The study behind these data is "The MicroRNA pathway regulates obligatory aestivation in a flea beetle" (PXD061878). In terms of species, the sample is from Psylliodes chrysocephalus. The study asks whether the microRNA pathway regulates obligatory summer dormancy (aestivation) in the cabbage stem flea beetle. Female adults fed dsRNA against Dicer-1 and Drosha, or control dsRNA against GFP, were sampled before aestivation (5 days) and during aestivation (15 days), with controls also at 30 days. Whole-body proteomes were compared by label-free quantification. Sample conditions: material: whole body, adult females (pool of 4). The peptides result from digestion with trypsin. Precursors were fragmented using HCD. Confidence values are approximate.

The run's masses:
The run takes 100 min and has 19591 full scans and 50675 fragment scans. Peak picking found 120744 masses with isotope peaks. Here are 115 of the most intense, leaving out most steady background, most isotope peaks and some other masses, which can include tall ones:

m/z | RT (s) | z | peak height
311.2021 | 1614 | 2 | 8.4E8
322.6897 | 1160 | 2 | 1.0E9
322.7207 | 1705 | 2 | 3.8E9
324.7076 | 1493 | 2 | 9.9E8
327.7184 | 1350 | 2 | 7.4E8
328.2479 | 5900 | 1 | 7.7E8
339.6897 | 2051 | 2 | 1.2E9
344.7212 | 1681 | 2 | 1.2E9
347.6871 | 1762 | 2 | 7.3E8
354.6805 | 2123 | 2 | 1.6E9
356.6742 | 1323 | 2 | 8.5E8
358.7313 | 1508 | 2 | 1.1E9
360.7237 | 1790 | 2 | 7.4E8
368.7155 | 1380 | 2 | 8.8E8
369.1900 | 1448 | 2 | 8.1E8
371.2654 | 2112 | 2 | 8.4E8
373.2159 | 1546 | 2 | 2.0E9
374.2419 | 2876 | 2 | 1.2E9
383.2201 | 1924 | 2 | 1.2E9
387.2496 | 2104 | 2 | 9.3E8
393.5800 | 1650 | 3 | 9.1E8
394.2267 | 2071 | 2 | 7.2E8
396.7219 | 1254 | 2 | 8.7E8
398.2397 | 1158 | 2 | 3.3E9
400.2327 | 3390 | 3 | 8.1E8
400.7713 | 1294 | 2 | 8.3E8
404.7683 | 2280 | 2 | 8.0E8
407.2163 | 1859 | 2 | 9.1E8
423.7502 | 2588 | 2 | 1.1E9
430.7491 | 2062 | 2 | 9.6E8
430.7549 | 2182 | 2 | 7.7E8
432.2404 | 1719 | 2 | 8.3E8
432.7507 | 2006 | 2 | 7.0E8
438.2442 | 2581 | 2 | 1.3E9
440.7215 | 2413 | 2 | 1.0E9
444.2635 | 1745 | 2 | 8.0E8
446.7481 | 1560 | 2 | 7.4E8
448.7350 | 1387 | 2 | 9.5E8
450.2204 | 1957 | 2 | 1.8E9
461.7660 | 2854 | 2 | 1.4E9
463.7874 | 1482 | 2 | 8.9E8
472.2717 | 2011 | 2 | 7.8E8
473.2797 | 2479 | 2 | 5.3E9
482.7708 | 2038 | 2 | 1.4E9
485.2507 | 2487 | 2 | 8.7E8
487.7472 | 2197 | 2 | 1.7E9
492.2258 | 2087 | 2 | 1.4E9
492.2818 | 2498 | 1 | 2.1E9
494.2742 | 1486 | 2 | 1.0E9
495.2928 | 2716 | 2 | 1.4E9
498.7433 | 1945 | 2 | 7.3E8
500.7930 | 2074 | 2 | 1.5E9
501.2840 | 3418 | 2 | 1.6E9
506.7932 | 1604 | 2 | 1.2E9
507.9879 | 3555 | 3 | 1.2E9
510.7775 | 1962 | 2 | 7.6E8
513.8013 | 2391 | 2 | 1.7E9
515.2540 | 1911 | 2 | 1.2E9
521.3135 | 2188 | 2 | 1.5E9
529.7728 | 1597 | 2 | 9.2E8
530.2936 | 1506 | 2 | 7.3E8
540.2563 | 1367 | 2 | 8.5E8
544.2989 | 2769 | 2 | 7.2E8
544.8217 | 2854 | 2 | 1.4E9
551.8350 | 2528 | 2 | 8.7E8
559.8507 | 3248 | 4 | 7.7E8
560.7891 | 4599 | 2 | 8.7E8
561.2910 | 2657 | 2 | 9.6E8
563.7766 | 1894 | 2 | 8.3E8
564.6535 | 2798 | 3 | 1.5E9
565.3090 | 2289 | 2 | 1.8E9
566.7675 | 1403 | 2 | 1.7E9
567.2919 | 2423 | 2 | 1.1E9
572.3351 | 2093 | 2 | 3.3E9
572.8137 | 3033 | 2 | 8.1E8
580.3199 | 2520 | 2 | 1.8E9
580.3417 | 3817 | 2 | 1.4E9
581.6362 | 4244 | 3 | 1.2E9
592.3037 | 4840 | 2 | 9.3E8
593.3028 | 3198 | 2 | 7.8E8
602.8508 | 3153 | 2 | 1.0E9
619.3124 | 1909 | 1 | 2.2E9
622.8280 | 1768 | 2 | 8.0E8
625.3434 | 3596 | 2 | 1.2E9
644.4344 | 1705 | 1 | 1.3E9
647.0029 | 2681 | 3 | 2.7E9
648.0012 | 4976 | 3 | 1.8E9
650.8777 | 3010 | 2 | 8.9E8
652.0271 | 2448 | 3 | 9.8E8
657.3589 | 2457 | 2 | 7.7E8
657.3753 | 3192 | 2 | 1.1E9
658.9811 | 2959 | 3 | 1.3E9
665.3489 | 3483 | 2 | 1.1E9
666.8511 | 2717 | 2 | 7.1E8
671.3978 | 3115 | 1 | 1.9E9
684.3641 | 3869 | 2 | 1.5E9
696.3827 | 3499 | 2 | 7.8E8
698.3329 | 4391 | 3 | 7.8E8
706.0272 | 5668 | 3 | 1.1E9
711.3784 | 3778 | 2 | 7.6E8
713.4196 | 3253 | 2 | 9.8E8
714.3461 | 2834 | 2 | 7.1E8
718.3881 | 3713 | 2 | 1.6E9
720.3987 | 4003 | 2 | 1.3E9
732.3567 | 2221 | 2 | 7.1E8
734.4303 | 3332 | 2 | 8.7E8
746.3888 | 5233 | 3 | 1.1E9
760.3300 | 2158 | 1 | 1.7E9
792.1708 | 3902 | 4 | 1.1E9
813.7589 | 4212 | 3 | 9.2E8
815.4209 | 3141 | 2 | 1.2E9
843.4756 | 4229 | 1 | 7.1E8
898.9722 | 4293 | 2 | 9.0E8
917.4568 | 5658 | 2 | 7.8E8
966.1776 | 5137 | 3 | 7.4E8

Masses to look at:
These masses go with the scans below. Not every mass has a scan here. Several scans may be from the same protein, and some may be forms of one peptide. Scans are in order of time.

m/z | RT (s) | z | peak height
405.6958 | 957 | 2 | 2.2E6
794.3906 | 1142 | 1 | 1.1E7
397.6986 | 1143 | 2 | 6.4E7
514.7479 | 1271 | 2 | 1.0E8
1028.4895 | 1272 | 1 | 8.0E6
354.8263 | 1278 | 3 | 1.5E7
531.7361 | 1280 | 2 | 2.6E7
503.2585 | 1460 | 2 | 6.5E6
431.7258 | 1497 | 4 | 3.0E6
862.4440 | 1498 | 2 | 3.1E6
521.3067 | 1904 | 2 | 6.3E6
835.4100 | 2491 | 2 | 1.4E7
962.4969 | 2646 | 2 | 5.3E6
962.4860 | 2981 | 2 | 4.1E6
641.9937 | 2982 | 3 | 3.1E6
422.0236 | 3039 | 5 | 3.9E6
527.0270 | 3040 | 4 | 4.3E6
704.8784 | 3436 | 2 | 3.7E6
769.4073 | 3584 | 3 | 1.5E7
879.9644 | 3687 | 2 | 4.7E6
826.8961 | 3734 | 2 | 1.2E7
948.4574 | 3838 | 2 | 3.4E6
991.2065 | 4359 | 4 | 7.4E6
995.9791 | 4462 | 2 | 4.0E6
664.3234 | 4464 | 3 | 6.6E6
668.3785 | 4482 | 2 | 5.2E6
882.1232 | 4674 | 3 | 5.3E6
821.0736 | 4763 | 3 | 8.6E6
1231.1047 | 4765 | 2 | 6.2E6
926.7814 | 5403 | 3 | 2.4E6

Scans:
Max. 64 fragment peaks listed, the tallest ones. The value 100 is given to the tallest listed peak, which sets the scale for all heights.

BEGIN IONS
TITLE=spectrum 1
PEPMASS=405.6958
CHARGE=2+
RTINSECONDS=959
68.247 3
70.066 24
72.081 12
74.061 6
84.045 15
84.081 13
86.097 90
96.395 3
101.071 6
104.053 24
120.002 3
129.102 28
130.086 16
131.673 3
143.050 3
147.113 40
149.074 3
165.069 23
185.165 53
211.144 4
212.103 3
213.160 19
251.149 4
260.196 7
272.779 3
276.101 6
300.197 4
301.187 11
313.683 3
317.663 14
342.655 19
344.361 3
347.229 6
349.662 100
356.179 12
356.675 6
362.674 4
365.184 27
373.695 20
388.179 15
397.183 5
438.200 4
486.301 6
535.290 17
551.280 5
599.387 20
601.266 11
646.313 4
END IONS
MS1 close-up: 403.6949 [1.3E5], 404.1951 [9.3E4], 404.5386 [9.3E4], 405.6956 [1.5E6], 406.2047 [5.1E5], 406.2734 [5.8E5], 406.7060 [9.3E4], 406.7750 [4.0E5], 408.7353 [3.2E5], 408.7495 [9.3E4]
Candidate: M[Oxidation]QGMSIK
ID confidence: 0.95
From: Cytochrome c oxidase subunit NDUFA4 (PSYICH_LOCUS13313, A0A9P0GJA9)
Peak annotations:
- immonium L/I, 86.097
- y1, 147.113
- y1-H2O, 129.102
- immonium M, 104.053
- precursor-CH4SO^2+, 373.695
- y5, 535.290
- y1-NH3, 130.086
- immonium Q-NH3, 84.045
- immonium K-NH3, 84.081
- y2, 260.196
- y3, 347.229
- b2, 276.101
- immonium Q, 101.071
- precursor-NH3^2+, 397.183
- b2-CH4SO, 212.103

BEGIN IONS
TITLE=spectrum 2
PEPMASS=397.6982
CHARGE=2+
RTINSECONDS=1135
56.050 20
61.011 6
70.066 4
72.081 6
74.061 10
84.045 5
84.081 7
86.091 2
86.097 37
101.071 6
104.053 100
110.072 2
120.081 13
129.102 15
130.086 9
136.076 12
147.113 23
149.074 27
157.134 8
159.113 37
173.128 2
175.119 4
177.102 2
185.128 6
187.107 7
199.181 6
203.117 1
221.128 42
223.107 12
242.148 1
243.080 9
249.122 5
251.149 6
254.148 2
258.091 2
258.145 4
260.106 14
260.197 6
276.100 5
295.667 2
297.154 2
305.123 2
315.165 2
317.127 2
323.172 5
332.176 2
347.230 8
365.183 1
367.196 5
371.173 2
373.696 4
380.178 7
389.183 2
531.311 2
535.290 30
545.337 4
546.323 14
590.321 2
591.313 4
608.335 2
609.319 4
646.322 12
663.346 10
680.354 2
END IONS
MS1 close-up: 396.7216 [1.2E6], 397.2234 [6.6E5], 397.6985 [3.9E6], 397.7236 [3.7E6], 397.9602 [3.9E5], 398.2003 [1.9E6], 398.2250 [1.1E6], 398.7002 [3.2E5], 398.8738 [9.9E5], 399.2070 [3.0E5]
Compared with scan 1, the neutral mass is about 16.00 Da lighter. Recurring here: scan 1's y1, y2, y3 and y5. Shifted by that mass: that scan's b2 to 260.106.
Candidate: MQGMSIK
ID confidence: 0.99
From: Cytochrome c oxidase subunit NDUFA4 (PSYICH_LOCUS13313, A0A9P0GJA9)
Peak annotations:
- immonium M, 104.053
- immonium L/I, 86.097
- y5, 535.290
- y1, 147.113
- y1-H2O, 129.102
- b2, 260.106
- y6-NH3, 646.322
- y6, 663.346
- y1-NH3, 130.086
- b2-NH3, 243.080
- y3, 347.230
- immonium K-NH3, 84.081
- y2, 260.197
- immonium Q, 101.071
- y6-H2O^2+, 323.172
- immonium Q-NH3, 84.045
- int(GMS), 276.100
- b3, 317.127
- int(GMS-H2O), 258.091
- y6^2+, 332.176
- precursor-NH3^2+, 389.183

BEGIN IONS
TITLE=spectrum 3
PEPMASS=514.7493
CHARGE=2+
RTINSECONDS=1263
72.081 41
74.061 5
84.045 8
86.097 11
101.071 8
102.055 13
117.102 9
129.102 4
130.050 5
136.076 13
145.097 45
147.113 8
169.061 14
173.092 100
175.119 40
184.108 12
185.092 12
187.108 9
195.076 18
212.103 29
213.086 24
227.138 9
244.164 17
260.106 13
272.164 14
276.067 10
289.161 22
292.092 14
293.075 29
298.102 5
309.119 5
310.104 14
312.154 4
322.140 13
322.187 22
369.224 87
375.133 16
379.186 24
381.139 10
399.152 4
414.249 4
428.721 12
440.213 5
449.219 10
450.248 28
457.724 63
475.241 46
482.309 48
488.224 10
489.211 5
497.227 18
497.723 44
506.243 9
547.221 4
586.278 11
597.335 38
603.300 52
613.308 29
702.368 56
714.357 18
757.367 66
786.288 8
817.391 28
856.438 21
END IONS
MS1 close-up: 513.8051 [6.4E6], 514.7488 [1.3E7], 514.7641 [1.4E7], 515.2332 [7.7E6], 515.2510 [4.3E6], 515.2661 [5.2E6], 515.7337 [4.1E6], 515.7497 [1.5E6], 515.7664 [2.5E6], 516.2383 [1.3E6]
Candidate: NPDVQWNR
ID confidence: 0.99
From: Cytochrome c oxidase subunit NDUFA4 (PSYICH_LOCUS13313, A0A9P0GJA9)
Peak annotations:
- y7^2+, 457.724
- y5, 702.368
- y4, 603.300
- y3, 475.241
- immonium V, 72.081
- y1, 175.119
- b2, 212.103
- y6, 817.391
- y2, 289.161
- b2-NH3, 195.076
- b3-NH3, 310.104
- a2, 184.108
- y4-NH3, 586.278
- y7-NH3^2+, 449.219
- immonium Q, 101.071
- immonium Q-NH3, 84.045
- b3-H2O, 309.119
- int(PDVQ), 440.213
- int(PDV), 312.154
Apparently also in the isolation window: TAVC[Carbamidomethyl]DIPPR, charge 2, m/z 514.76; its peaks: b2 173.092, y3 369.224, y4 482.309, b5 547.221, y5 597.335, y6 757.367, y7 856.438

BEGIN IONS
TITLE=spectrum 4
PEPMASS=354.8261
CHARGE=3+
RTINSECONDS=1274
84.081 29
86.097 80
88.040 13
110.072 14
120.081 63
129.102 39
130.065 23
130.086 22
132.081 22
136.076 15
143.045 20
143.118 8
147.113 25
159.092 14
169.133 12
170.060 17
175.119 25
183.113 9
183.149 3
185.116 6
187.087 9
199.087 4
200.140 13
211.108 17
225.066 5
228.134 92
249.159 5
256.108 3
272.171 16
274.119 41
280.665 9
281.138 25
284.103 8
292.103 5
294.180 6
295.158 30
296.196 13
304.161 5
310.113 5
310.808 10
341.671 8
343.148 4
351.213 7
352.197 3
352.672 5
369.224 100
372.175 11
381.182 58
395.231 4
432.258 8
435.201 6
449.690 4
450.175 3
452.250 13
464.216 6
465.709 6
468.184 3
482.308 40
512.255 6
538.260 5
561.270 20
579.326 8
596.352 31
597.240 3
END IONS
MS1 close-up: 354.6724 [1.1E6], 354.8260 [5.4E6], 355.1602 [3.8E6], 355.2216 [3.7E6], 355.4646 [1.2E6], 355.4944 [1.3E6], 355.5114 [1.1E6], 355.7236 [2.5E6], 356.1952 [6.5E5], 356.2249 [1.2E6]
Candidate: DWGDHGTFK
ID confidence: 0.99
From: Peptidase C1A papain C-terminal domain-containing protein (PSYICH_LOCUS7939, A0A9P0G9G2)
Peak annotations:
- immonium F, 120.081
- y7^2+, 381.182
- a2, 274.119
- y1-H2O, 129.102
- y5^2+, 295.158
- immonium K-NH3, 84.081
- y1, 147.113
- y1-NH3, 130.086
- immonium H, 110.072
- immonium W, 159.092
- a1, 88.040
- y4, 452.250
- y7-H2O^2+, 372.175
- b2-H2O, 284.103
- y2, 294.180
- y8-NH3^2+, 465.709
- y6^2+, 352.672
- int(GDH), 310.113
- y3, 395.231

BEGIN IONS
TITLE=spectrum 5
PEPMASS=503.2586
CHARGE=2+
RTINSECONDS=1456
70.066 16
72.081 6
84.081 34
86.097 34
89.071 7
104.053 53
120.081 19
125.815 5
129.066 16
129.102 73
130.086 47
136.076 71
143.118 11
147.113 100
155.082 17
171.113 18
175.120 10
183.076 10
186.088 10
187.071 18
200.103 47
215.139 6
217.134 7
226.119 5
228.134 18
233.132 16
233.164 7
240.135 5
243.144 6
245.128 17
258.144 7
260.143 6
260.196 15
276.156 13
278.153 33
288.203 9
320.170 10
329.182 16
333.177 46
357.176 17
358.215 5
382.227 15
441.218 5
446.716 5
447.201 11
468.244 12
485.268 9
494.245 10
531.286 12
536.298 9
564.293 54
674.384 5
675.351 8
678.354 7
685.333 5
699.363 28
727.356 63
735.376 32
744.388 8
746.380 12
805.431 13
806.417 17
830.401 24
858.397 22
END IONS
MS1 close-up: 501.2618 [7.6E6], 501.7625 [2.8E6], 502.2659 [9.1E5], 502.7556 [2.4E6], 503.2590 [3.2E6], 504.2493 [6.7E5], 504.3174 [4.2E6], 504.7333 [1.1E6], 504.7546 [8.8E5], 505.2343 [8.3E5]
Candidate: AGAAGFNELR
ID confidence: 0.98
From: Iron-sulfur clusters transporter ABCB7, mitochondrial (PSYICH_LOCUS5968, A0A9P0GD16)
Peak annotations:
- b3, 200.103
- immonium L/I, 86.097
- y6, 735.376
- immonium F, 120.081
- y7, 806.417
- b2, 129.066
- y4, 531.286
- y1, 175.120
- precursor-H2O^2+, 494.245
- y2, 288.203
- y5, 678.354

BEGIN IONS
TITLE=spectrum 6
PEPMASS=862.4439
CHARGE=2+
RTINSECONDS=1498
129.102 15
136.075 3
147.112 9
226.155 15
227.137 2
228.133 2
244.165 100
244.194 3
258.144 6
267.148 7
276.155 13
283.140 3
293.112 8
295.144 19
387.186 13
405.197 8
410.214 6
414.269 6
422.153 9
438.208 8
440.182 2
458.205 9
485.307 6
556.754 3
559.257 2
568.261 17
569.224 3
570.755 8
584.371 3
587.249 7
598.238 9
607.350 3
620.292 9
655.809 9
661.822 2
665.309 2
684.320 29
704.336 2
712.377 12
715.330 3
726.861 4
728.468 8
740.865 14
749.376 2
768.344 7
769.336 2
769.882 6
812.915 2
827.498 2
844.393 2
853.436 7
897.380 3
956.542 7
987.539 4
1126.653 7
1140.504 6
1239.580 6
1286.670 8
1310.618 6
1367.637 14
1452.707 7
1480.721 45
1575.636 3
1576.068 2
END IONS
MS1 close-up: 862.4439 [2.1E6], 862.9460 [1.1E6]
Candidate: GKDHC[Carbamidomethyl]GIESGVVAGIPK
ID confidence: 0.99
From: Peptidase C1A papain C-terminal domain-containing protein (PSYICH_LOCUS7939, A0A9P0G9G2)
Peak annotations:
- y2, 244.165
- b15, 1480.721
- b14^2+, 684.320
- y2-H2O, 226.155
- y1-H2O, 129.102
- b14, 1367.637
- b15^2+, 740.865
- int(GIES), 387.186
- y14^2+, 712.377
- b13^2+, 655.809
- b12^2+, 620.292
- y1, 147.112
- b5, 598.238
- b4, 438.208
- b11^2+, 570.755
- y13, 1286.670
- b7, 768.344
- y10, 956.542
- y12, 1126.653
- precursor-H2O^2+, 853.436
- b12, 1239.580
- y5, 485.307
- y4, 414.269
- b13, 1310.618
- y15^2+, 769.882
- b11, 1140.504
- a4, 410.214
- b8, 897.380
- b3-H2O, 283.140
- y6, 584.371
- y9, 827.498
- y2-NH3, 227.137
- int(VAG), 228.133

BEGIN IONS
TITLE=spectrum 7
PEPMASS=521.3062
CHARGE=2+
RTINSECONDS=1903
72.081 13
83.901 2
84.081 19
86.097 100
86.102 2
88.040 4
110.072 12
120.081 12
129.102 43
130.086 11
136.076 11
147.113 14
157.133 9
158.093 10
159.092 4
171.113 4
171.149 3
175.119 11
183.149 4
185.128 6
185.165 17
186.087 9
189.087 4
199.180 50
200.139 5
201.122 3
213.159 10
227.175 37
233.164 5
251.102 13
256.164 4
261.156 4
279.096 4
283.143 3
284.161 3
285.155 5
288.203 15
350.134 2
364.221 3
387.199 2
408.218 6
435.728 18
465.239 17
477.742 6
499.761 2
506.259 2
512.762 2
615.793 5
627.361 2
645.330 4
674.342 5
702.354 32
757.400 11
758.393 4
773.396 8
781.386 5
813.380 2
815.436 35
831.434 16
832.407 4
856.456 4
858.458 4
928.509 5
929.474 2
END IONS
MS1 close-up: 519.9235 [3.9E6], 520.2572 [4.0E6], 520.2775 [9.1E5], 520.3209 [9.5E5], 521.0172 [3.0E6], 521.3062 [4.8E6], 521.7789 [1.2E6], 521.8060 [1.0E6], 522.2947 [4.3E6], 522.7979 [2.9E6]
Candidate: ILIGNQDIR
ID confidence: 0.90
From: Iron-sulfur clusters transporter ABCB7, mitochondrial (PSYICH_LOCUS5968, A0A9P0GD16)
Peak annotations:
- immonium L/I, 86.097
- a2, 199.180
- b2, 227.175
- y7, 815.436
- y6, 702.354
- y2, 288.203
- y1, 175.119
- y1-NH3, 158.093
- y7^2+, 408.218
- int(IGN), 285.155
- y5, 645.330
- immonium D, 88.040
- int(IG), 171.113

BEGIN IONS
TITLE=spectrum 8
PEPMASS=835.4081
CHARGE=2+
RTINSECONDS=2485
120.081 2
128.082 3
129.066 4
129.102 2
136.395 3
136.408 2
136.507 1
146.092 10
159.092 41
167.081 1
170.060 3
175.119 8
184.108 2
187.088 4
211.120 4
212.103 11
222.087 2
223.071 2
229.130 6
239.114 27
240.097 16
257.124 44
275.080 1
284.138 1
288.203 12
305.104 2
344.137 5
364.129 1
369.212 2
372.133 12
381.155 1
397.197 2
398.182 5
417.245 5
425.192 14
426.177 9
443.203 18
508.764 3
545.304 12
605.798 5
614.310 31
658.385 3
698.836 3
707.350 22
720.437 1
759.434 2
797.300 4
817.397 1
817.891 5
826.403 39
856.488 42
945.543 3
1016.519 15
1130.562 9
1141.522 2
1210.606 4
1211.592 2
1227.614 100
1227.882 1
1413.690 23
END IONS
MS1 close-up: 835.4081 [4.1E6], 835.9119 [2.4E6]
Candidate: QQWPNC[Carbamidomethyl]PTIQEIR
ID confidence: 0.99
From: Peptidase C1A papain C-terminal domain-containing protein (PSYICH_LOCUS7939, A0A9P0G9G2)
Peak annotations:
- y10, 1227.614
- b2, 257.124
- y7, 856.488
- immonium W, 159.092
- precursor-H2O^2+, 826.403
- y10^2+, 614.310
- b2-H2O, 239.114
- y11, 1413.690
- y11^2+, 707.350
- b3, 443.203
- b2-NH3, 240.097
- y8, 1016.519
- b3-H2O, 425.192
- int(PNC[Carbamidomethyl]), 372.133
- y4, 545.304
- y2, 288.203
- int(PN), 212.103
- y9, 1130.562
- b3-NH3, 426.177
- y1, 175.119
- a2, 229.130
- int(WPN), 398.182
- y10-NH3^2+, 605.798
- y3, 417.245
- b6-NH3, 797.300
- y11-NH3^2+, 698.836
- y8^2+, 508.764
- y5, 658.385
- y6, 759.434
- int(PN-CO), 184.108
- int(NC[Carbamidomethyl]), 275.080
- int(WP), 284.138

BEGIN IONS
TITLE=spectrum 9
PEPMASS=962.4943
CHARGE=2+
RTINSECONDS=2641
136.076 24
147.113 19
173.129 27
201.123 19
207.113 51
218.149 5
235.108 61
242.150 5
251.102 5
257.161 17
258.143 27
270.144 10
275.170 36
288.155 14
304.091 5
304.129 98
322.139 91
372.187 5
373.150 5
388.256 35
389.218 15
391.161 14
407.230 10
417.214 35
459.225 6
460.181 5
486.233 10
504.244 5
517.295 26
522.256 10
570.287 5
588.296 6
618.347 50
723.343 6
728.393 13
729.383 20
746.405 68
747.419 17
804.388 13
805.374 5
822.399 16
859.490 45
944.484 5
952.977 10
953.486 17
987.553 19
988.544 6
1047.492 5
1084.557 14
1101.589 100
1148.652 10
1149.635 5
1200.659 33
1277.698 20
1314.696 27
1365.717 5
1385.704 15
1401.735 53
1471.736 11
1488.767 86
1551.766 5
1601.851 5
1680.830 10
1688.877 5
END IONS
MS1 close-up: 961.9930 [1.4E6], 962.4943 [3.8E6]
Candidate: AYSISSDVNQIQTEIQK
ID confidence: 0.90
From: Peptidase C1A papain C-terminal domain-containing protein (PSYICH_LOCUS7939, A0A9P0G9G2)
Peak annotations:
- y9, 1101.589
- b3-H2O, 304.129
- b3, 322.139
- y6, 746.405
- b2, 235.108
- a2, 207.113
- y5, 618.347
- y7, 859.490
- y2, 275.170
- b4-H2O, 417.214
- y3, 388.256
- y10, 1200.659
- int(SI-CO), 173.129
- y2-NH3, 258.143
- y4, 517.295
- immonium Y, 136.076
- y6-NH3, 729.383
- y8, 987.553
- y1, 147.113
- int(SI), 201.123
- y2-H2O, 257.161
- precursor-H2O^2+, 953.486
- y9-NH3, 1084.557
- int(SIS), 288.155
- y6-H2O, 728.393
- y13-H2O, 1471.736
- b5, 522.256
- int(SIS-H2O), 270.144
- int(YS), 251.102
- b8-H2O, 805.374
- b5-H2O, 504.244
- int(QI), 242.150

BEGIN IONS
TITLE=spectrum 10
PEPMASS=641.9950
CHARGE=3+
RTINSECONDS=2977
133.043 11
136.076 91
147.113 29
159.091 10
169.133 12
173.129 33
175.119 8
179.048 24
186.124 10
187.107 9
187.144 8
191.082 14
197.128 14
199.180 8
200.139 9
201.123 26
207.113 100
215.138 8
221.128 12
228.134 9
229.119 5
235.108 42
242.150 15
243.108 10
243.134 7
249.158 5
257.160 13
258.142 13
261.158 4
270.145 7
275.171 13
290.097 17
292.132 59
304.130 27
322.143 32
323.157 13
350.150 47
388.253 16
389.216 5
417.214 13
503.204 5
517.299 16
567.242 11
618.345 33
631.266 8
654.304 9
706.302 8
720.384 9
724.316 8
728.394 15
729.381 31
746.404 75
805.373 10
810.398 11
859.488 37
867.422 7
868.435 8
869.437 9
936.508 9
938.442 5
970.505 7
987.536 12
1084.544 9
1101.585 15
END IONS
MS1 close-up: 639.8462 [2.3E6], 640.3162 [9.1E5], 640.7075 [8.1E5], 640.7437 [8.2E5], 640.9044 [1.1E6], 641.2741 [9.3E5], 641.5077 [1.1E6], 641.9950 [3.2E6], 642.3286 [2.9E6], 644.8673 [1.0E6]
The same neutral mass as scan 9, in a different charge state, but 6 min later. The peaks in common include that scan's y1, y2, y3, y4, y5, y6, y7 and y9.
Candidate: AYSISSDVNQIQTEIQK
ID confidence: 0.99
From: Peptidase C1A papain C-terminal domain-containing protein (PSYICH_LOCUS7939, A0A9P0G9G2)
Peak annotations:
- a2, 207.113
- immonium Y, 136.076
- y6, 746.404
- b2, 235.108
- y7, 859.488
- int(SI-CO), 173.129
- y5, 618.345
- b3, 322.143
- y6-NH3, 729.381
- y1, 147.113
- b3-H2O, 304.130
- int(SI), 201.123
- int(SSD), 290.097
- y3, 388.253
- y4, 517.299
- int(QI), 242.150
- y9, 1101.585
- y6-H2O, 728.394
- b4-H2O, 417.214
- y2, 275.171
- y2-H2O, 257.160
- y2-NH3, 258.142
- int(NQ), 243.108
- b8-H2O, 805.373
- b7, 724.316
- b7-H2O, 706.302
- int(EI-CO), 215.138
- int(EI), 243.134

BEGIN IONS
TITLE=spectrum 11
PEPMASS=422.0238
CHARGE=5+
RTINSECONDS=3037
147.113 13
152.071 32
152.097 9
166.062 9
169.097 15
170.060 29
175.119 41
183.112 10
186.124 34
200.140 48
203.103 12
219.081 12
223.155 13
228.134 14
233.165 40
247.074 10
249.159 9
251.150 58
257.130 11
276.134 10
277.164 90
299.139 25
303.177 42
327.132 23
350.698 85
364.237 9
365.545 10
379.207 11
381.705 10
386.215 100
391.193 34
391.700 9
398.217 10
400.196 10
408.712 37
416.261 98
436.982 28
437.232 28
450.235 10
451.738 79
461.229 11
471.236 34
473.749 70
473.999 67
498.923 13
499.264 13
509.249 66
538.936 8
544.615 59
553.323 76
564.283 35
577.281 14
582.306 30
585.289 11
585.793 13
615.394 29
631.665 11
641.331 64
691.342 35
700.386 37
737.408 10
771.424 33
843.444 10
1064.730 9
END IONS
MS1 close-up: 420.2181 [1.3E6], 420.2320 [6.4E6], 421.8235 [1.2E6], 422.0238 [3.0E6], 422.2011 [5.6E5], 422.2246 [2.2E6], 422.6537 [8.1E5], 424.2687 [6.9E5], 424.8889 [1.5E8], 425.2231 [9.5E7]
Candidate: NVFLHLHNLDMAFHLQR isolated at M+1
ID confidence: 0.98
From: Iron-sulfur clusters transporter ABCB7, mitochondrial (PSYICH_LOCUS5968, A0A9P0GD16)
Peak annotations:
- y6^2+, 386.215
- y3, 416.261
- y4^2+, 277.164
- y5^2+, 350.698
- y7^2+, 451.738
- y4, 553.323
- y8^2+, 509.249
- y13^3+, 544.615
- int(LH), 251.150
- int(NL-CO), 200.140
- y2, 303.177
- y1, 175.119
- y5, 700.386
- y11^2+, 691.342
- a2, 186.124
- y6, 771.424
- y14^3+, 582.306
- int(NL), 228.134
- y12^3+, 498.923
- int(LH-CO), 223.155
- int(DM-CO), 219.081
- int(HLQ), 379.207
- y11^3+, 461.229
- int(FLH), 398.217
- int(DM), 247.074
- int(LHL), 364.237

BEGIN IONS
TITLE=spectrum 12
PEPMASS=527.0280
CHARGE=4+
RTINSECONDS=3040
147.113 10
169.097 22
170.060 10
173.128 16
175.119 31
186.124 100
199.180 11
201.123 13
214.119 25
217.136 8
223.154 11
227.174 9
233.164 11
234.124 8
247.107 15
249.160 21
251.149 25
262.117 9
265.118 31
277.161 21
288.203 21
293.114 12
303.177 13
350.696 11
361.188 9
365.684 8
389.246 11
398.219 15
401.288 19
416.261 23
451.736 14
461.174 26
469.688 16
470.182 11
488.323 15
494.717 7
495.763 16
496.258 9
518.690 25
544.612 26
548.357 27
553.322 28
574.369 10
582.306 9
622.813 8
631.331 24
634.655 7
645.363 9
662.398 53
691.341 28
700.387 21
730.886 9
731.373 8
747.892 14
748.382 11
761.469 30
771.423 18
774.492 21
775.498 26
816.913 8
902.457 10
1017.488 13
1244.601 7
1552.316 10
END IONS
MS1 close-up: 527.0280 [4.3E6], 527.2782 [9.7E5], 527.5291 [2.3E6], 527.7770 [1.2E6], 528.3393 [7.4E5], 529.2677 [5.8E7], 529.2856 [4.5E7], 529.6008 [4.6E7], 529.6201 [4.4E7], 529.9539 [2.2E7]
Candidate: NVFLHLHNLDMAFHLQR
ID confidence: 0.99
From: Iron-sulfur clusters transporter ABCB7, mitochondrial (PSYICH_LOCUS5968, A0A9P0GD16)
Peak annotations:
- a2, 186.124
- y1, 175.119
- y4, 553.322
- y11^2+, 691.341
- y13^3+, 544.612
- int(LH), 251.149
- b2, 214.119
- y15^3+, 631.331
- y3, 416.261
- y4^2+, 277.161
- y5, 700.387
- y6, 771.423
- int(FLH), 398.219
- y7^2+, 451.736
- y12^2+, 747.892
- y8, 1017.488
- y2, 303.177
- int(LH-CO), 223.154
- y5^2+, 350.696
- y7, 902.457
- y14^3+, 582.306
- b3, 361.188
- y10^2+, 622.813
- y10, 1244.601

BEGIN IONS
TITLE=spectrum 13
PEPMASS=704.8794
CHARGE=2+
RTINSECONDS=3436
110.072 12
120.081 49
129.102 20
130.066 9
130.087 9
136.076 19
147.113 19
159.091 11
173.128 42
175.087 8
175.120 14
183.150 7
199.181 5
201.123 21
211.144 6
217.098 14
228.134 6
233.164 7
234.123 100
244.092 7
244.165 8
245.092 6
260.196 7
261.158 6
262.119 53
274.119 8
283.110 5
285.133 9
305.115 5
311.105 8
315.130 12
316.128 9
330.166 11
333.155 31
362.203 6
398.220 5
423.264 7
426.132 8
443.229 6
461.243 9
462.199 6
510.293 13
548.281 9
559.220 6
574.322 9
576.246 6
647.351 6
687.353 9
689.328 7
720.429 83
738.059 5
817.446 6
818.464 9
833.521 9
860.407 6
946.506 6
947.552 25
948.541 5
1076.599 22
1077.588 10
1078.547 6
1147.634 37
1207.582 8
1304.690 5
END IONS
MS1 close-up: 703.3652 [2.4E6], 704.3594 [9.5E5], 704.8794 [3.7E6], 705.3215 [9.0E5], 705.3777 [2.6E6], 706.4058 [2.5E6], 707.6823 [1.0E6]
Candidate: NFAENIPLSYIK
ID confidence: 0.99
From: Peptidase C1A papain C-terminal domain-containing protein (PSYICH_LOCUS7939, A0A9P0G9G2)
Peak annotations:
- a2, 234.123
- y6, 720.429
- b2, 262.119
- immonium F, 120.081
- int(LS-CO), 173.128
- y10, 1147.634
- b3, 333.155
- y8, 947.552
- y9, 1076.599
- int(LS), 201.123
- y1-H2O, 129.102
- y1, 147.113
- immonium Y, 136.076
- y4, 510.293
- int(AEN), 315.130
- y1-NH3, 130.087
- int(PLSY), 461.243
- y7, 833.521
- y10^2+, 574.322
- b3-NH3, 316.128
- y3, 423.264
- int(IP-CO), 183.150
- b6, 689.328
- y2, 260.196
- int(EN), 244.092
- int(NI), 228.134
- b2-NH3, 245.092
- int(IP), 211.144
- b4, 462.199
- b5, 576.246
- b5-NH3, 559.220

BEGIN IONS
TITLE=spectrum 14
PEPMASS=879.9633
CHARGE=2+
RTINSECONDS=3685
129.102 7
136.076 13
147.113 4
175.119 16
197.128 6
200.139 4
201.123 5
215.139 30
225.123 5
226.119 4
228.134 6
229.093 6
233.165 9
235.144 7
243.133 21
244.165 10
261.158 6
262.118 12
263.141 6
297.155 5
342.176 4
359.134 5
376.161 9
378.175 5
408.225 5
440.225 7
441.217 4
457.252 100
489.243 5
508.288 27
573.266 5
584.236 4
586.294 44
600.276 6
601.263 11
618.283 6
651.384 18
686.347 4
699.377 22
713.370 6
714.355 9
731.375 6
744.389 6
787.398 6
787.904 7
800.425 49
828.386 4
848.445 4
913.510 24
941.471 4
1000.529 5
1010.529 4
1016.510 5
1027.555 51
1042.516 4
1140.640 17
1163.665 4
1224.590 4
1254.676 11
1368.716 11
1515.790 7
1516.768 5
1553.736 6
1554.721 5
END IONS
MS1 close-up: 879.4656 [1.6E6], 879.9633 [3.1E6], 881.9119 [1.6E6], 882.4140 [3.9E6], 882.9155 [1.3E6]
Candidate: EIFNNLNLTIEPGQR isolated at M+1
ID confidence: 0.99
From: Iron-sulfur clusters transporter ABCB7, mitochondrial (PSYICH_LOCUS5968, A0A9P0GD16)
Peak annotations:
- y4, 457.252
- y9, 1027.555
- y7, 800.425
- y5, 586.294
- a2, 215.139
- y8, 913.510
- y6, 699.377
- b2, 243.133
- y10, 1140.640
- y1, 175.119
- int(FN), 262.118
- b5-NH3, 601.263
- y11, 1254.676
- y12, 1368.716
- int(IF-CO), 233.165
- int(FNN), 376.161
- y4-NH3, 440.225
- y13, 1515.790
- b5-H2O, 600.276
- b5, 618.283
- int(NN), 229.093
- int(NL), 228.134
- b6, 731.375
- int(IF), 261.158
- b2-H2O, 225.123
- int(IFNN), 489.243
- int(NNL), 342.176
- y9-NH3, 1010.529
- b8-NH3, 941.471
- b9-NH3, 1042.516
- int(NL-CO), 200.139
- b7-NH3, 828.386

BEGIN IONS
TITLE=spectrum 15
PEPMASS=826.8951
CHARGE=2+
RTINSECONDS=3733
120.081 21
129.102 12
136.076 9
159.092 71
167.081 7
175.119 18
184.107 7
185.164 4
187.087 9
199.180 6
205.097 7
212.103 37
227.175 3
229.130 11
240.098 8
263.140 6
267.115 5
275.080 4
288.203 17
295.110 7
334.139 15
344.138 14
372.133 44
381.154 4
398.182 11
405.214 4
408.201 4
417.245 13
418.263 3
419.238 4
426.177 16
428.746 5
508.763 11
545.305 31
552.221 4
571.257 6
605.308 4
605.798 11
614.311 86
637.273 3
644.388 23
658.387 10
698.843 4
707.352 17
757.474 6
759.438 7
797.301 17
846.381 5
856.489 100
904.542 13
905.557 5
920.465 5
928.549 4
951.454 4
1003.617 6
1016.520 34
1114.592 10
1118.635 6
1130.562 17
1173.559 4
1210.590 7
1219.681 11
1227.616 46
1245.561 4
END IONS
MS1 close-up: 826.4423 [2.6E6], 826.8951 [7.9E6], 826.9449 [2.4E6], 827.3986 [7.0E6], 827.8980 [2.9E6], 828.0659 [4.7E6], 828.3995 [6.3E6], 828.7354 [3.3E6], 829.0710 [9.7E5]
Relative to scan 8, this peptide measures about 17.03 Da lighter. Recurring here: scan 8's y6, y7, y8, y8^2+, y9, y10, y10^2+ and y11^2+. Shifted by that mass: that scan's b2 to 240.098, b3 to 426.177.
Candidate: [Gln->pyro-Glu]-QQWPNC[Carbamidomethyl]PTIQEIR
ID confidence: 0.99
From: Peptidase C1A papain C-terminal domain-containing protein (PSYICH_LOCUS7939, A0A9P0G9G2)
Peak annotations:
- y7, 856.489
- y10^2+, 614.311
- immonium W, 159.092
- y10, 1227.616
- int(PNC[Carbamidomethyl]), 372.133
- a2, 212.103
- y8, 1016.520
- y4, 545.305
- y1, 175.119
- y2, 288.203
- y9, 1130.562
- b6, 797.301
- y11^2+, 707.352
- b3, 426.177
- y3, 417.245
- y10-NH3^2+, 605.798
- a3, 398.182
- y8^2+, 508.763
- y5, 658.387
- b2, 240.098
- y6, 759.438
- y10-NH3, 1210.590
- y7^2+, 428.746
- y10-H2O^2+, 605.308
- y11-NH3^2+, 698.843
- int(NC[Carbamidomethyl]), 275.080
- b5, 637.273

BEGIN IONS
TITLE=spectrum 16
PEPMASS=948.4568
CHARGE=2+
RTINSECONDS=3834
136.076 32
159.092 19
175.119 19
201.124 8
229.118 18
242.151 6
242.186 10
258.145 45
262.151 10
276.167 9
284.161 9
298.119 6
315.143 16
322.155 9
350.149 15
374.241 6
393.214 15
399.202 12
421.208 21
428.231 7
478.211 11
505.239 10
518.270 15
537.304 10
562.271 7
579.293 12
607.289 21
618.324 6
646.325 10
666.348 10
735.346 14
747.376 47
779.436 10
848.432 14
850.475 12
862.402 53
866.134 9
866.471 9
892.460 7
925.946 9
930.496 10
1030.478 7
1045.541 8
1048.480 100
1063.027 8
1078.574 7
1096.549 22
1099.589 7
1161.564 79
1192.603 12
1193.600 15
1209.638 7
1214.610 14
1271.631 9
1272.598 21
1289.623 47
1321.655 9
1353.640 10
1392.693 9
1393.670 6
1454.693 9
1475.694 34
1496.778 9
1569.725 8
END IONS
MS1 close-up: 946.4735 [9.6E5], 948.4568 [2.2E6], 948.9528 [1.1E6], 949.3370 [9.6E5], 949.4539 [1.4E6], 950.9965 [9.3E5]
Candidate: SGLYWQLWDTQNQTR
ID confidence: 0.99
From: Iron-sulfur clusters transporter ABCB7, mitochondrial (PSYICH_LOCUS5968, A0A9P0GD16)
Peak annotations:
- y8, 1048.480
- y9, 1161.564
- y7, 862.402
- y6, 747.376
- y10, 1289.623
- b3, 258.145
- y11, 1475.694
- immonium Y, 136.076
- b4, 421.208
- b5, 607.289
- y10-NH3, 1272.598
- y1, 175.119
- immonium W, 159.092
- int(WQ), 315.143
- a4, 393.214
- int(YW), 350.149
- y4, 518.270
- b7, 848.432
- b6, 735.346
- a5, 579.293
- int(YWQ), 478.211
- y5, 646.325
- int(YW-CO), 322.155
- y2, 276.167
- int(WQL), 428.231
- y8-H2O, 1030.478
- int(QL), 242.151

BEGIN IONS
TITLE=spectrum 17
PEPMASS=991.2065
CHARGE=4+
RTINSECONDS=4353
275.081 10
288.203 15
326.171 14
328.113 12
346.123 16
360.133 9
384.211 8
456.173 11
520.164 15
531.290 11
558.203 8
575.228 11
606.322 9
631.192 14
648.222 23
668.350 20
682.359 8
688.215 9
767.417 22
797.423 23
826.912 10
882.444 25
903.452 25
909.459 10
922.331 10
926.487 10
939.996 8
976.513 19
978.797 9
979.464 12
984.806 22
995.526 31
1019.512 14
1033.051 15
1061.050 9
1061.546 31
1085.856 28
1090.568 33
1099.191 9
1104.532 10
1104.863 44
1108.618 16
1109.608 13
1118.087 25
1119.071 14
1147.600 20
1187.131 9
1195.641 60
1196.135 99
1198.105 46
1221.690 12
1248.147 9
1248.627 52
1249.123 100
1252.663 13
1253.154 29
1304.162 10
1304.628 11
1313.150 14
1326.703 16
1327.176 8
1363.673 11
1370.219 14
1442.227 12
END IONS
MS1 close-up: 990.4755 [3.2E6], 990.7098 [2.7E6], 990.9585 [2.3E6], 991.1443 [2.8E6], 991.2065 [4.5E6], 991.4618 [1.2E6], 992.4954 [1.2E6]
Candidate: NMNC[Carbamidomethyl]GAGPDC[Carbamidomethyl]GSSFN[Deamidated]PIDLTEEDKQLILDVHNELR isolated at M+2
ID confidence: 0.45
Alternatives: NMNC[Carbamidomethyl]GAGPDC[Carbamidomethyl]GSSFNPIDLTEEDKQLILDVHNELR isolated at M+3 (0.45)
The 1 Da shift has two readings: isotope or deamidation.
From: SCP domain-containing protein (PSYICH_LOCUS13419, A0A9P0D3R2)
Peak annotations (top candidate):
- y20^2+ isotope, 1196.135
- y20^2+, 1195.641
- y29^3+, 1104.863
- y18^2+, 1090.568
- y8, 995.526
- y21^2+, 1253.154
- y28^3+, 1085.856
- y7, 882.444
- y20^3+, 797.423
- b6, 648.222
- y6, 767.417
- y5, 668.350
- y16^2+, 976.513
- y9, 1108.618
- y22^2+, 1326.703
- y17^2+, 1033.051
- y2, 288.203
- b4, 520.164
- b6-NH3, 631.192
- y23^2+, 1370.219
- int(N[Deamidated]PI), 326.171
- y25^2+, 1442.227
- y10, 1221.690
- y4, 531.290
- int(NC[Carbamidomethyl]), 275.081
- b3, 360.133
- y20-NH3^2+, 1187.131
- b7-NH3, 688.215
- y6^2+, 384.211

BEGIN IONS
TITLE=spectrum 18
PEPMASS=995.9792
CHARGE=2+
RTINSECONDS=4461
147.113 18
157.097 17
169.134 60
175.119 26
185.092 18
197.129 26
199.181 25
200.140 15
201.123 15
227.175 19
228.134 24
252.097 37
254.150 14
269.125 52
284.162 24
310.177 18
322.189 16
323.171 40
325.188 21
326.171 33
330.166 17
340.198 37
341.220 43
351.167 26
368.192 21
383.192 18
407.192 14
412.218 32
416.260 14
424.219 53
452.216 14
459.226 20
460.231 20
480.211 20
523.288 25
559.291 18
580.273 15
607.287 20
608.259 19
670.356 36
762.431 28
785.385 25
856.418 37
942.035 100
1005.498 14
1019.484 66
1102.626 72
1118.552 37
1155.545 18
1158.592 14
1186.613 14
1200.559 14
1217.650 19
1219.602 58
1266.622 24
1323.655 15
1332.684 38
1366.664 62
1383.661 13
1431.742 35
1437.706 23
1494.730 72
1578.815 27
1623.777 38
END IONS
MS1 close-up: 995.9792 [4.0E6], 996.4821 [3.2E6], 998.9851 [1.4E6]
Candidate: NGPVEGAFTVYADFVNYK
ID confidence: 0.99
From: Peptidase C1A papain C-terminal domain-containing protein (PSYICH_LOCUS7939, A0A9P0G9G2)
Peak annotations:
- y13, 1494.730
- y8, 1019.484
- y11, 1366.664
- int(PV-CO), 169.134
- y10, 1219.602
- y3, 424.219
- b3, 269.125
- y14, 1623.777
- b3-NH3, 252.097
- y7, 856.418
- y9, 1118.552
- a4, 340.198
- y5, 670.356
- int(PVE), 326.171
- b4-NH3, 351.167
- int(PV), 197.129
- y6, 785.385
- y4, 523.288
- y12, 1437.706
- b4, 368.192
- b5-NH3, 480.211
- b7-H2O, 607.287
- int(GPVE), 383.192
- y2, 310.177
- y1, 147.113
- int(TV), 201.123
- y3-NH3, 407.192
- int(GPV), 254.150

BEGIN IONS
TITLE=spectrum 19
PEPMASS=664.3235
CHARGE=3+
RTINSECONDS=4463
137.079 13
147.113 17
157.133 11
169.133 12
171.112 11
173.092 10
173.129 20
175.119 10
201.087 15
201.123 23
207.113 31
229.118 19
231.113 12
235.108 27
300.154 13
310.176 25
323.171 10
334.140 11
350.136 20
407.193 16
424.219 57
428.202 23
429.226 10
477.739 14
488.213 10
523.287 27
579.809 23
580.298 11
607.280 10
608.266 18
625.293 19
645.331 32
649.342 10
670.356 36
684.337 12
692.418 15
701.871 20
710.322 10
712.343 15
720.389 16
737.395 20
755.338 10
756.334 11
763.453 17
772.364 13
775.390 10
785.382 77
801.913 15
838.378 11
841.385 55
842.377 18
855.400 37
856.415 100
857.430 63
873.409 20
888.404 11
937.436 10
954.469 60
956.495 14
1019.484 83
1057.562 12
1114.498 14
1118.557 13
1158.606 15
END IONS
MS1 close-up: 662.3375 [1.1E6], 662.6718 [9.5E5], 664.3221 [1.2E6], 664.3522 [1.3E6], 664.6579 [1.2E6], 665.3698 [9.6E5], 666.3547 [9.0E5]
Same neutral mass as scan 18, in a different charge state and at about the same time. Shared peaks include scan 18's y2, y3, y4, y5, y6, y7, y8 and y9.
Candidate: NGPVEGAFTVYADFVNYK
ID confidence: 0.99
From: Peptidase C1A papain C-terminal domain-containing protein (PSYICH_LOCUS7939, A0A9P0G9G2)
Peak annotations:
- y7, 856.415
- y8, 1019.484
- y6, 785.382
- b10-H2O, 954.469
- y3, 424.219
- b9-H2O, 855.400
- y5, 670.356
- int(YA-CO), 207.113
- int(YA), 235.108
- y4, 523.287
- y2, 310.176
- int(TV), 201.123
- int(TV-CO), 173.129
- int(YAD), 350.136
- b9, 873.409
- int(VE), 229.118
- b7, 625.293
- b7-NH3, 608.266
- y1, 147.113
- y3-NH3, 407.193
- y9, 1118.557
- b8, 772.364
- int(ADF), 334.140
- b7-H2O, 607.280
- b8-NH3, 755.338

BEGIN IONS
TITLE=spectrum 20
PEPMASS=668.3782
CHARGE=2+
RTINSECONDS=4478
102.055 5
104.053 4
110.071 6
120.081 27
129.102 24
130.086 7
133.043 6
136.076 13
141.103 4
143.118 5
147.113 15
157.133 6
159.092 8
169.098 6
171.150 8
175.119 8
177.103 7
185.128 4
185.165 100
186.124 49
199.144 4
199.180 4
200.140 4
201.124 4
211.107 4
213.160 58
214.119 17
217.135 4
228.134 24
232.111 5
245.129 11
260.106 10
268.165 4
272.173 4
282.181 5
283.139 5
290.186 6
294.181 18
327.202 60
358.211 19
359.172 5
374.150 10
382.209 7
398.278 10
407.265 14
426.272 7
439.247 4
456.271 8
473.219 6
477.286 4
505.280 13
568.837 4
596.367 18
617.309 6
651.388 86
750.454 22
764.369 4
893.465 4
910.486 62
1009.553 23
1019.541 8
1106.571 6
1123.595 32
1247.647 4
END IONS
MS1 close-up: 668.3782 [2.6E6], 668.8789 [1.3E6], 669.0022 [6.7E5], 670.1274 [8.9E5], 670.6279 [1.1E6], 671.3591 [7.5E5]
Candidate: VLNVC[Carbamidomethyl]VPFLFK
ID confidence: 0.99
From: Iron-sulfur clusters transporter ABCB7, mitochondrial (PSYICH_LOCUS5968, A0A9P0GD16)
Peak annotations:
- a2, 185.165
- y5, 651.388
- y7, 910.486
- b3, 327.202
- b2, 213.160
- int(NV-CO), 186.124
- y9, 1123.595
- immonium F, 120.081
- y1-H2O, 129.102
- int(LN), 228.134
- y8, 1009.553
- y6, 750.454
- int(PFL), 358.211
- y2, 294.181
- int(NV), 214.119
- y1, 147.113
- y3, 407.265
- y8^2+, 505.280
- int(PF), 245.129
- int(VC[Carbamidomethyl]), 260.106
- int(NVC[Carbamidomethyl]), 374.150
- a4, 398.278
- b4, 426.272
- y1-NH3, 130.086
- y9-NH3, 1106.571
- int(NVC[Carbamidomethyl]V), 473.219
- immonium C(cam), 133.043
- int(VC[Carbamidomethyl]-CO), 232.111
- int(VC[Carbamidomethyl]V), 359.172
- int(PF-CO), 217.135
- int(LN-CO), 200.140
- y7-NH3, 893.465

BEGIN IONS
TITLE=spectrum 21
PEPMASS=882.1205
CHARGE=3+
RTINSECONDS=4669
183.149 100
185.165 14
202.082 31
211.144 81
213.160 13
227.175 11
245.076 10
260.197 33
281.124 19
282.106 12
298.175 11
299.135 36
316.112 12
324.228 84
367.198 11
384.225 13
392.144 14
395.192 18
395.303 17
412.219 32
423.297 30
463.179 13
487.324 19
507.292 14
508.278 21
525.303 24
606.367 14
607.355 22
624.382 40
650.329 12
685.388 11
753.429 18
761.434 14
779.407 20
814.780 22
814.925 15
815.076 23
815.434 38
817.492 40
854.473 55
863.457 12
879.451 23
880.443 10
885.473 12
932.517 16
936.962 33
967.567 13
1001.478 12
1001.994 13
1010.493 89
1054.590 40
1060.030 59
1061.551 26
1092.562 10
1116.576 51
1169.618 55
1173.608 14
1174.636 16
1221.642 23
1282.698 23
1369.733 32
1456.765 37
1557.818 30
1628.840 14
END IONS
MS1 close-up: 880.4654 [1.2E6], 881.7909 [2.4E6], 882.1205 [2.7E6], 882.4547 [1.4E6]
Candidate: NSPILVFDEATSSLDSITEHNILK isolated at M+1
ID confidence: 0.99
From: Iron-sulfur clusters transporter ABCB7, mitochondrial (PSYICH_LOCUS5968, A0A9P0GD16)
Peak annotations:
- int(PI-CO), 183.149
- y18^2+, 1010.493
- int(PIL), 324.228
- int(PI), 211.144
- y19^2+, 1060.030
- y7, 854.473
- y10, 1169.618
- y20^2+, 1116.576
- y9, 1054.590
- y13, 1456.765
- b3, 299.135
- y17^2+, 936.962
- y2, 260.197
- y12, 1369.733
- b4, 412.219
- b2, 202.082
- int(PILV), 423.297
- y14, 1557.818
- b5, 525.303
- y22^2+, 1221.642
- y16^2+, 879.451
- y11, 1282.698
- b5-NH3, 508.278
- y14^2+, 779.407
- b3-H2O, 281.124
- y4, 487.324
- y6, 753.429
- b4-NH3, 395.192
- y15^2+, 814.925
- y15, 1628.840
- int(FDE), 392.144
- int(LV-CO), 185.165
- b5-H2O, 507.292
- b6-H2O, 606.367
- a4, 384.225
- y18-NH3^2+, 1001.994
- int(FDEA), 463.179
- int(LV), 213.160
- y8, 967.567
- b3-NH3, 282.106
- int(DEA), 316.112
- int(SPI), 298.175
- int(IL), 227.175
- int(PILVFD), 685.388
- int(DE), 245.076

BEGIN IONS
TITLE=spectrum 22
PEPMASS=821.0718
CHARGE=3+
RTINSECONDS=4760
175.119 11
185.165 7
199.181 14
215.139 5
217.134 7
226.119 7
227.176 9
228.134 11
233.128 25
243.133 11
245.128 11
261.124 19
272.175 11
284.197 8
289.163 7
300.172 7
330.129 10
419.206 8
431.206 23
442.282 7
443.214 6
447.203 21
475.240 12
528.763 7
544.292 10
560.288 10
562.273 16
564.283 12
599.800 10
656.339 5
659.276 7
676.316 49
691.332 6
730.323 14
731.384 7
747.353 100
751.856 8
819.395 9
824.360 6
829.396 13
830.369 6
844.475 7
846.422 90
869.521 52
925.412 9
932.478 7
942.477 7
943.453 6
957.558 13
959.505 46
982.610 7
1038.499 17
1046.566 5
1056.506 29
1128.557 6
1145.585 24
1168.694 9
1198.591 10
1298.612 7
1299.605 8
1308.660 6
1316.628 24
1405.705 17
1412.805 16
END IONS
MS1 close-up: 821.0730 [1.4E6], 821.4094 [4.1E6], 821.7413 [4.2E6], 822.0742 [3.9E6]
Candidate: ILGWGEQNGTPYWLVANSWNR
ID confidence: 0.99
From: Peptidase C1A papain C-terminal domain-containing protein (PSYICH_LOCUS7939, A0A9P0G9G2)
Peak annotations:
- y6, 747.353
- y7, 846.422
- y5, 676.316
- y8, 959.505
- b10, 1056.506
- int(PY-CO), 233.128
- y9, 1145.585
- b12, 1316.628
- int(PYW), 447.203
- int(PY), 261.124
- b10-H2O, 1038.499
- y11, 1405.705
- y4, 562.273
- a2, 199.181
- y6-NH3, 730.323
- y7-NH3, 829.396
- y3, 475.240
- y1, 175.119
- int(WL-CO), 272.175
- int(PYWL), 560.288
- b2, 227.176
- b12-NH3, 1299.605
- b3, 284.197
- int(WL), 300.172
- y2, 289.163
- y8-NH3, 942.477
- b12-H2O, 1298.612
- y10, 1308.660
- y9-NH3, 1128.557
- b6, 656.339

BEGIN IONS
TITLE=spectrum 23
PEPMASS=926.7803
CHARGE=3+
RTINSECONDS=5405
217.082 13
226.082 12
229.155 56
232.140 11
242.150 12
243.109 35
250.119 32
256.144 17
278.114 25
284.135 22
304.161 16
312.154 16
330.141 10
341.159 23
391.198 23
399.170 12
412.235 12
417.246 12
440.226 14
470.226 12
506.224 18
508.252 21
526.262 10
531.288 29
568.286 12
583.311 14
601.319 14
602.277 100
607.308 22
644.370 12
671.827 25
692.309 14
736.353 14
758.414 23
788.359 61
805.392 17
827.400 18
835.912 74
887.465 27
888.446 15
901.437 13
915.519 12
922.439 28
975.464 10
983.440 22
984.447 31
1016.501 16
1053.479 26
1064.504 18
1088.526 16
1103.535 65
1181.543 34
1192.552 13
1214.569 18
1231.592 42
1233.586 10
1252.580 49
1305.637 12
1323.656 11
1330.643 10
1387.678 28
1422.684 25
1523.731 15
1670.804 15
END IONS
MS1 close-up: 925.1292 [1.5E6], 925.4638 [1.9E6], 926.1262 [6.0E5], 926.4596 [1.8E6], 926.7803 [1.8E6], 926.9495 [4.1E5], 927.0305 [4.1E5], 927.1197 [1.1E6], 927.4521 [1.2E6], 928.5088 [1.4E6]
Candidate: NQSPVTGSQMIQAMLQYIWPENDK
ID confidence: 0.90
From: Iron-sulfur clusters transporter ABCB7, mitochondrial (PSYICH_LOCUS5968, A0A9P0GD16)
Peak annotations:
- y5, 602.277
- y6, 788.359
- b2, 243.109
- b5-H2O, 508.252
- y8, 1064.504
- y9, 1192.552
- y7, 901.437
- b2-NH3, 226.082
- y10, 1305.637
- b3, 330.141
- b5, 526.262

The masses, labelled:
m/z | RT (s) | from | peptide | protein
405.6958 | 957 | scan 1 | M[Oxidation]QGMSIK | Cytochrome c oxidase subunit NDUFA4 (A0A9P0GJA9)
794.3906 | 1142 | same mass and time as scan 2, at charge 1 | MQGMSIK | Cytochrome c oxidase subunit NDUFA4 (A0A9P0GJA9)
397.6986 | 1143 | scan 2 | MQGMSIK | Cytochrome c oxidase subunit NDUFA4 (A0A9P0GJA9)
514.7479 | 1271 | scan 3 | NPDVQWNR | Cytochrome c oxidase subunit NDUFA4 (A0A9P0GJA9)
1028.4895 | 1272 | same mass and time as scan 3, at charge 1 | NPDVQWNR | Cytochrome c oxidase subunit NDUFA4 (A0A9P0GJA9)
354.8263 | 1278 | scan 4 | DWGDHGTFK | Peptidase C1A papain C-terminal domain-containing protein (A0A9P0G9G2)
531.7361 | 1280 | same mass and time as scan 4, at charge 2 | DWGDHGTFK | Peptidase C1A papain C-terminal domain-containing protein (A0A9P0G9G2)
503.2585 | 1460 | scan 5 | AGAAGFNELR | Iron-sulfur clusters transporter ABCB7, mitochondrial (A0A9P0GD16)
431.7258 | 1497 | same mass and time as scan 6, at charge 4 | GKDHC[Carbamidomethyl]GIESGVVAGIPK | Peptidase C1A papain C-terminal domain-containing protein (A0A9P0G9G2)
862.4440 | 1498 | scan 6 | GKDHC[Carbamidomethyl]GIESGVVAGIPK | Peptidase C1A papain C-terminal domain-containing protein (A0A9P0G9G2)
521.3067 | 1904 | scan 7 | ILIGNQDIR | Iron-sulfur clusters transporter ABCB7, mitochondrial (A0A9P0GD16)
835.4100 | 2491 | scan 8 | QQWPNC[Carbamidomethyl]PTIQEIR | Peptidase C1A papain C-terminal domain-containing protein (A0A9P0G9G2)
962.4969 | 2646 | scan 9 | AYSISSDVNQIQTEIQK | Peptidase C1A papain C-terminal domain-containing protein (A0A9P0G9G2)
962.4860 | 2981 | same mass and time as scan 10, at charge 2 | AYSISSDVNQIQTEIQK | Peptidase C1A papain C-terminal domain-containing protein (A0A9P0G9G2)
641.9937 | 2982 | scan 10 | AYSISSDVNQIQTEIQK | Peptidase C1A papain C-terminal domain-containing protein (A0A9P0G9G2)
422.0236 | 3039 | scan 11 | NVFLHLHNLDMAFHLQR isolated at M+1 | Iron-sulfur clusters transporter ABCB7, mitochondrial (A0A9P0GD16)
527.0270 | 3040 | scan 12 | NVFLHLHNLDMAFHLQR | Iron-sulfur clusters transporter ABCB7, mitochondrial (A0A9P0GD16)
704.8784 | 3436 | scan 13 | NFAENIPLSYIK | Peptidase C1A papain C-terminal domain-containing protein (A0A9P0G9G2)
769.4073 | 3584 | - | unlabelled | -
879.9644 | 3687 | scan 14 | EIFNNLNLTIEPGQR isolated at M+1 | Iron-sulfur clusters transporter ABCB7, mitochondrial (A0A9P0GD16)
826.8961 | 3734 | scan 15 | [Gln->pyro-Glu]-QQWPNC[Carbamidomethyl]PTIQEIR | Peptidase C1A papain C-terminal domain-containing protein (A0A9P0G9G2)
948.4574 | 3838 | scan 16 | SGLYWQLWDTQNQTR | Iron-sulfur clusters transporter ABCB7, mitochondrial (A0A9P0GD16)
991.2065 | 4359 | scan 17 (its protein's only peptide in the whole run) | NMNC[Carbamidomethyl]GAGPDC[Carbamidomethyl]GSSFN[Deamidated]PIDLTEEDKQLILDVHNELR isolated at M+2 (uncertain) | SCP domain-containing protein (A0A9P0D3R2) (rests on one peptide)
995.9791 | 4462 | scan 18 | NGPVEGAFTVYADFVNYK | Peptidase C1A papain C-terminal domain-containing protein (A0A9P0G9G2)
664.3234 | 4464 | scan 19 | NGPVEGAFTVYADFVNYK | Peptidase C1A papain C-terminal domain-containing protein (A0A9P0G9G2)
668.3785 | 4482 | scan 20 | VLNVC[Carbamidomethyl]VPFLFK | Iron-sulfur clusters transporter ABCB7, mitochondrial (A0A9P0GD16)
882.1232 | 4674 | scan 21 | NSPILVFDEATSSLDSITEHNILK isolated at M+1 | Iron-sulfur clusters transporter ABCB7, mitochondrial (A0A9P0GD16)
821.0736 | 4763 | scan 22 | ILGWGEQNGTPYWLVANSWNR | Peptidase C1A papain C-terminal domain-containing protein (A0A9P0G9G2)
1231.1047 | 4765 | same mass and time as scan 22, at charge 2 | ILGWGEQNGTPYWLVANSWNR | Peptidase C1A papain C-terminal domain-containing protein (A0A9P0G9G2)
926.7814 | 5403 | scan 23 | NQSPVTGSQMIQAMLQYIWPENDK | Iron-sulfur clusters transporter ABCB7, mitochondrial (A0A9P0GD16)

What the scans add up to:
- Scans 1, 2 and 3: 2 peptides of Cytochrome c oxidase subunit NDUFA4 (PSYICH_LOCUS13313, A0A9P0GJA9). These scans cover residues 1-7 and 40-47 of its 80 residues.
- Scans 4, 6, 8, 9, 10, 13, 15, 18, 19 and 22: 7 peptides of Peptidase C1A papain C-terminal domain-containing protein (PSYICH_LOCUS7939, A0A9P0G9G2). These scans cover residues 46-57, 91-103, 232-266, 285-314 and 318-334 of its 334 residues.
- Scans 5, 7, 11, 12, 14, 16, 20, 21 and 23: 8 peptides of Iron-sulfur clusters transporter ABCB7, mitochondrial (PSYICH_LOCUS5968, A0A9P0GD16). These scans cover residues 103-126, 144-154, 191-200, 218-234, 476-490, 519-527, 616-639 and 688-702 of its 719 residues.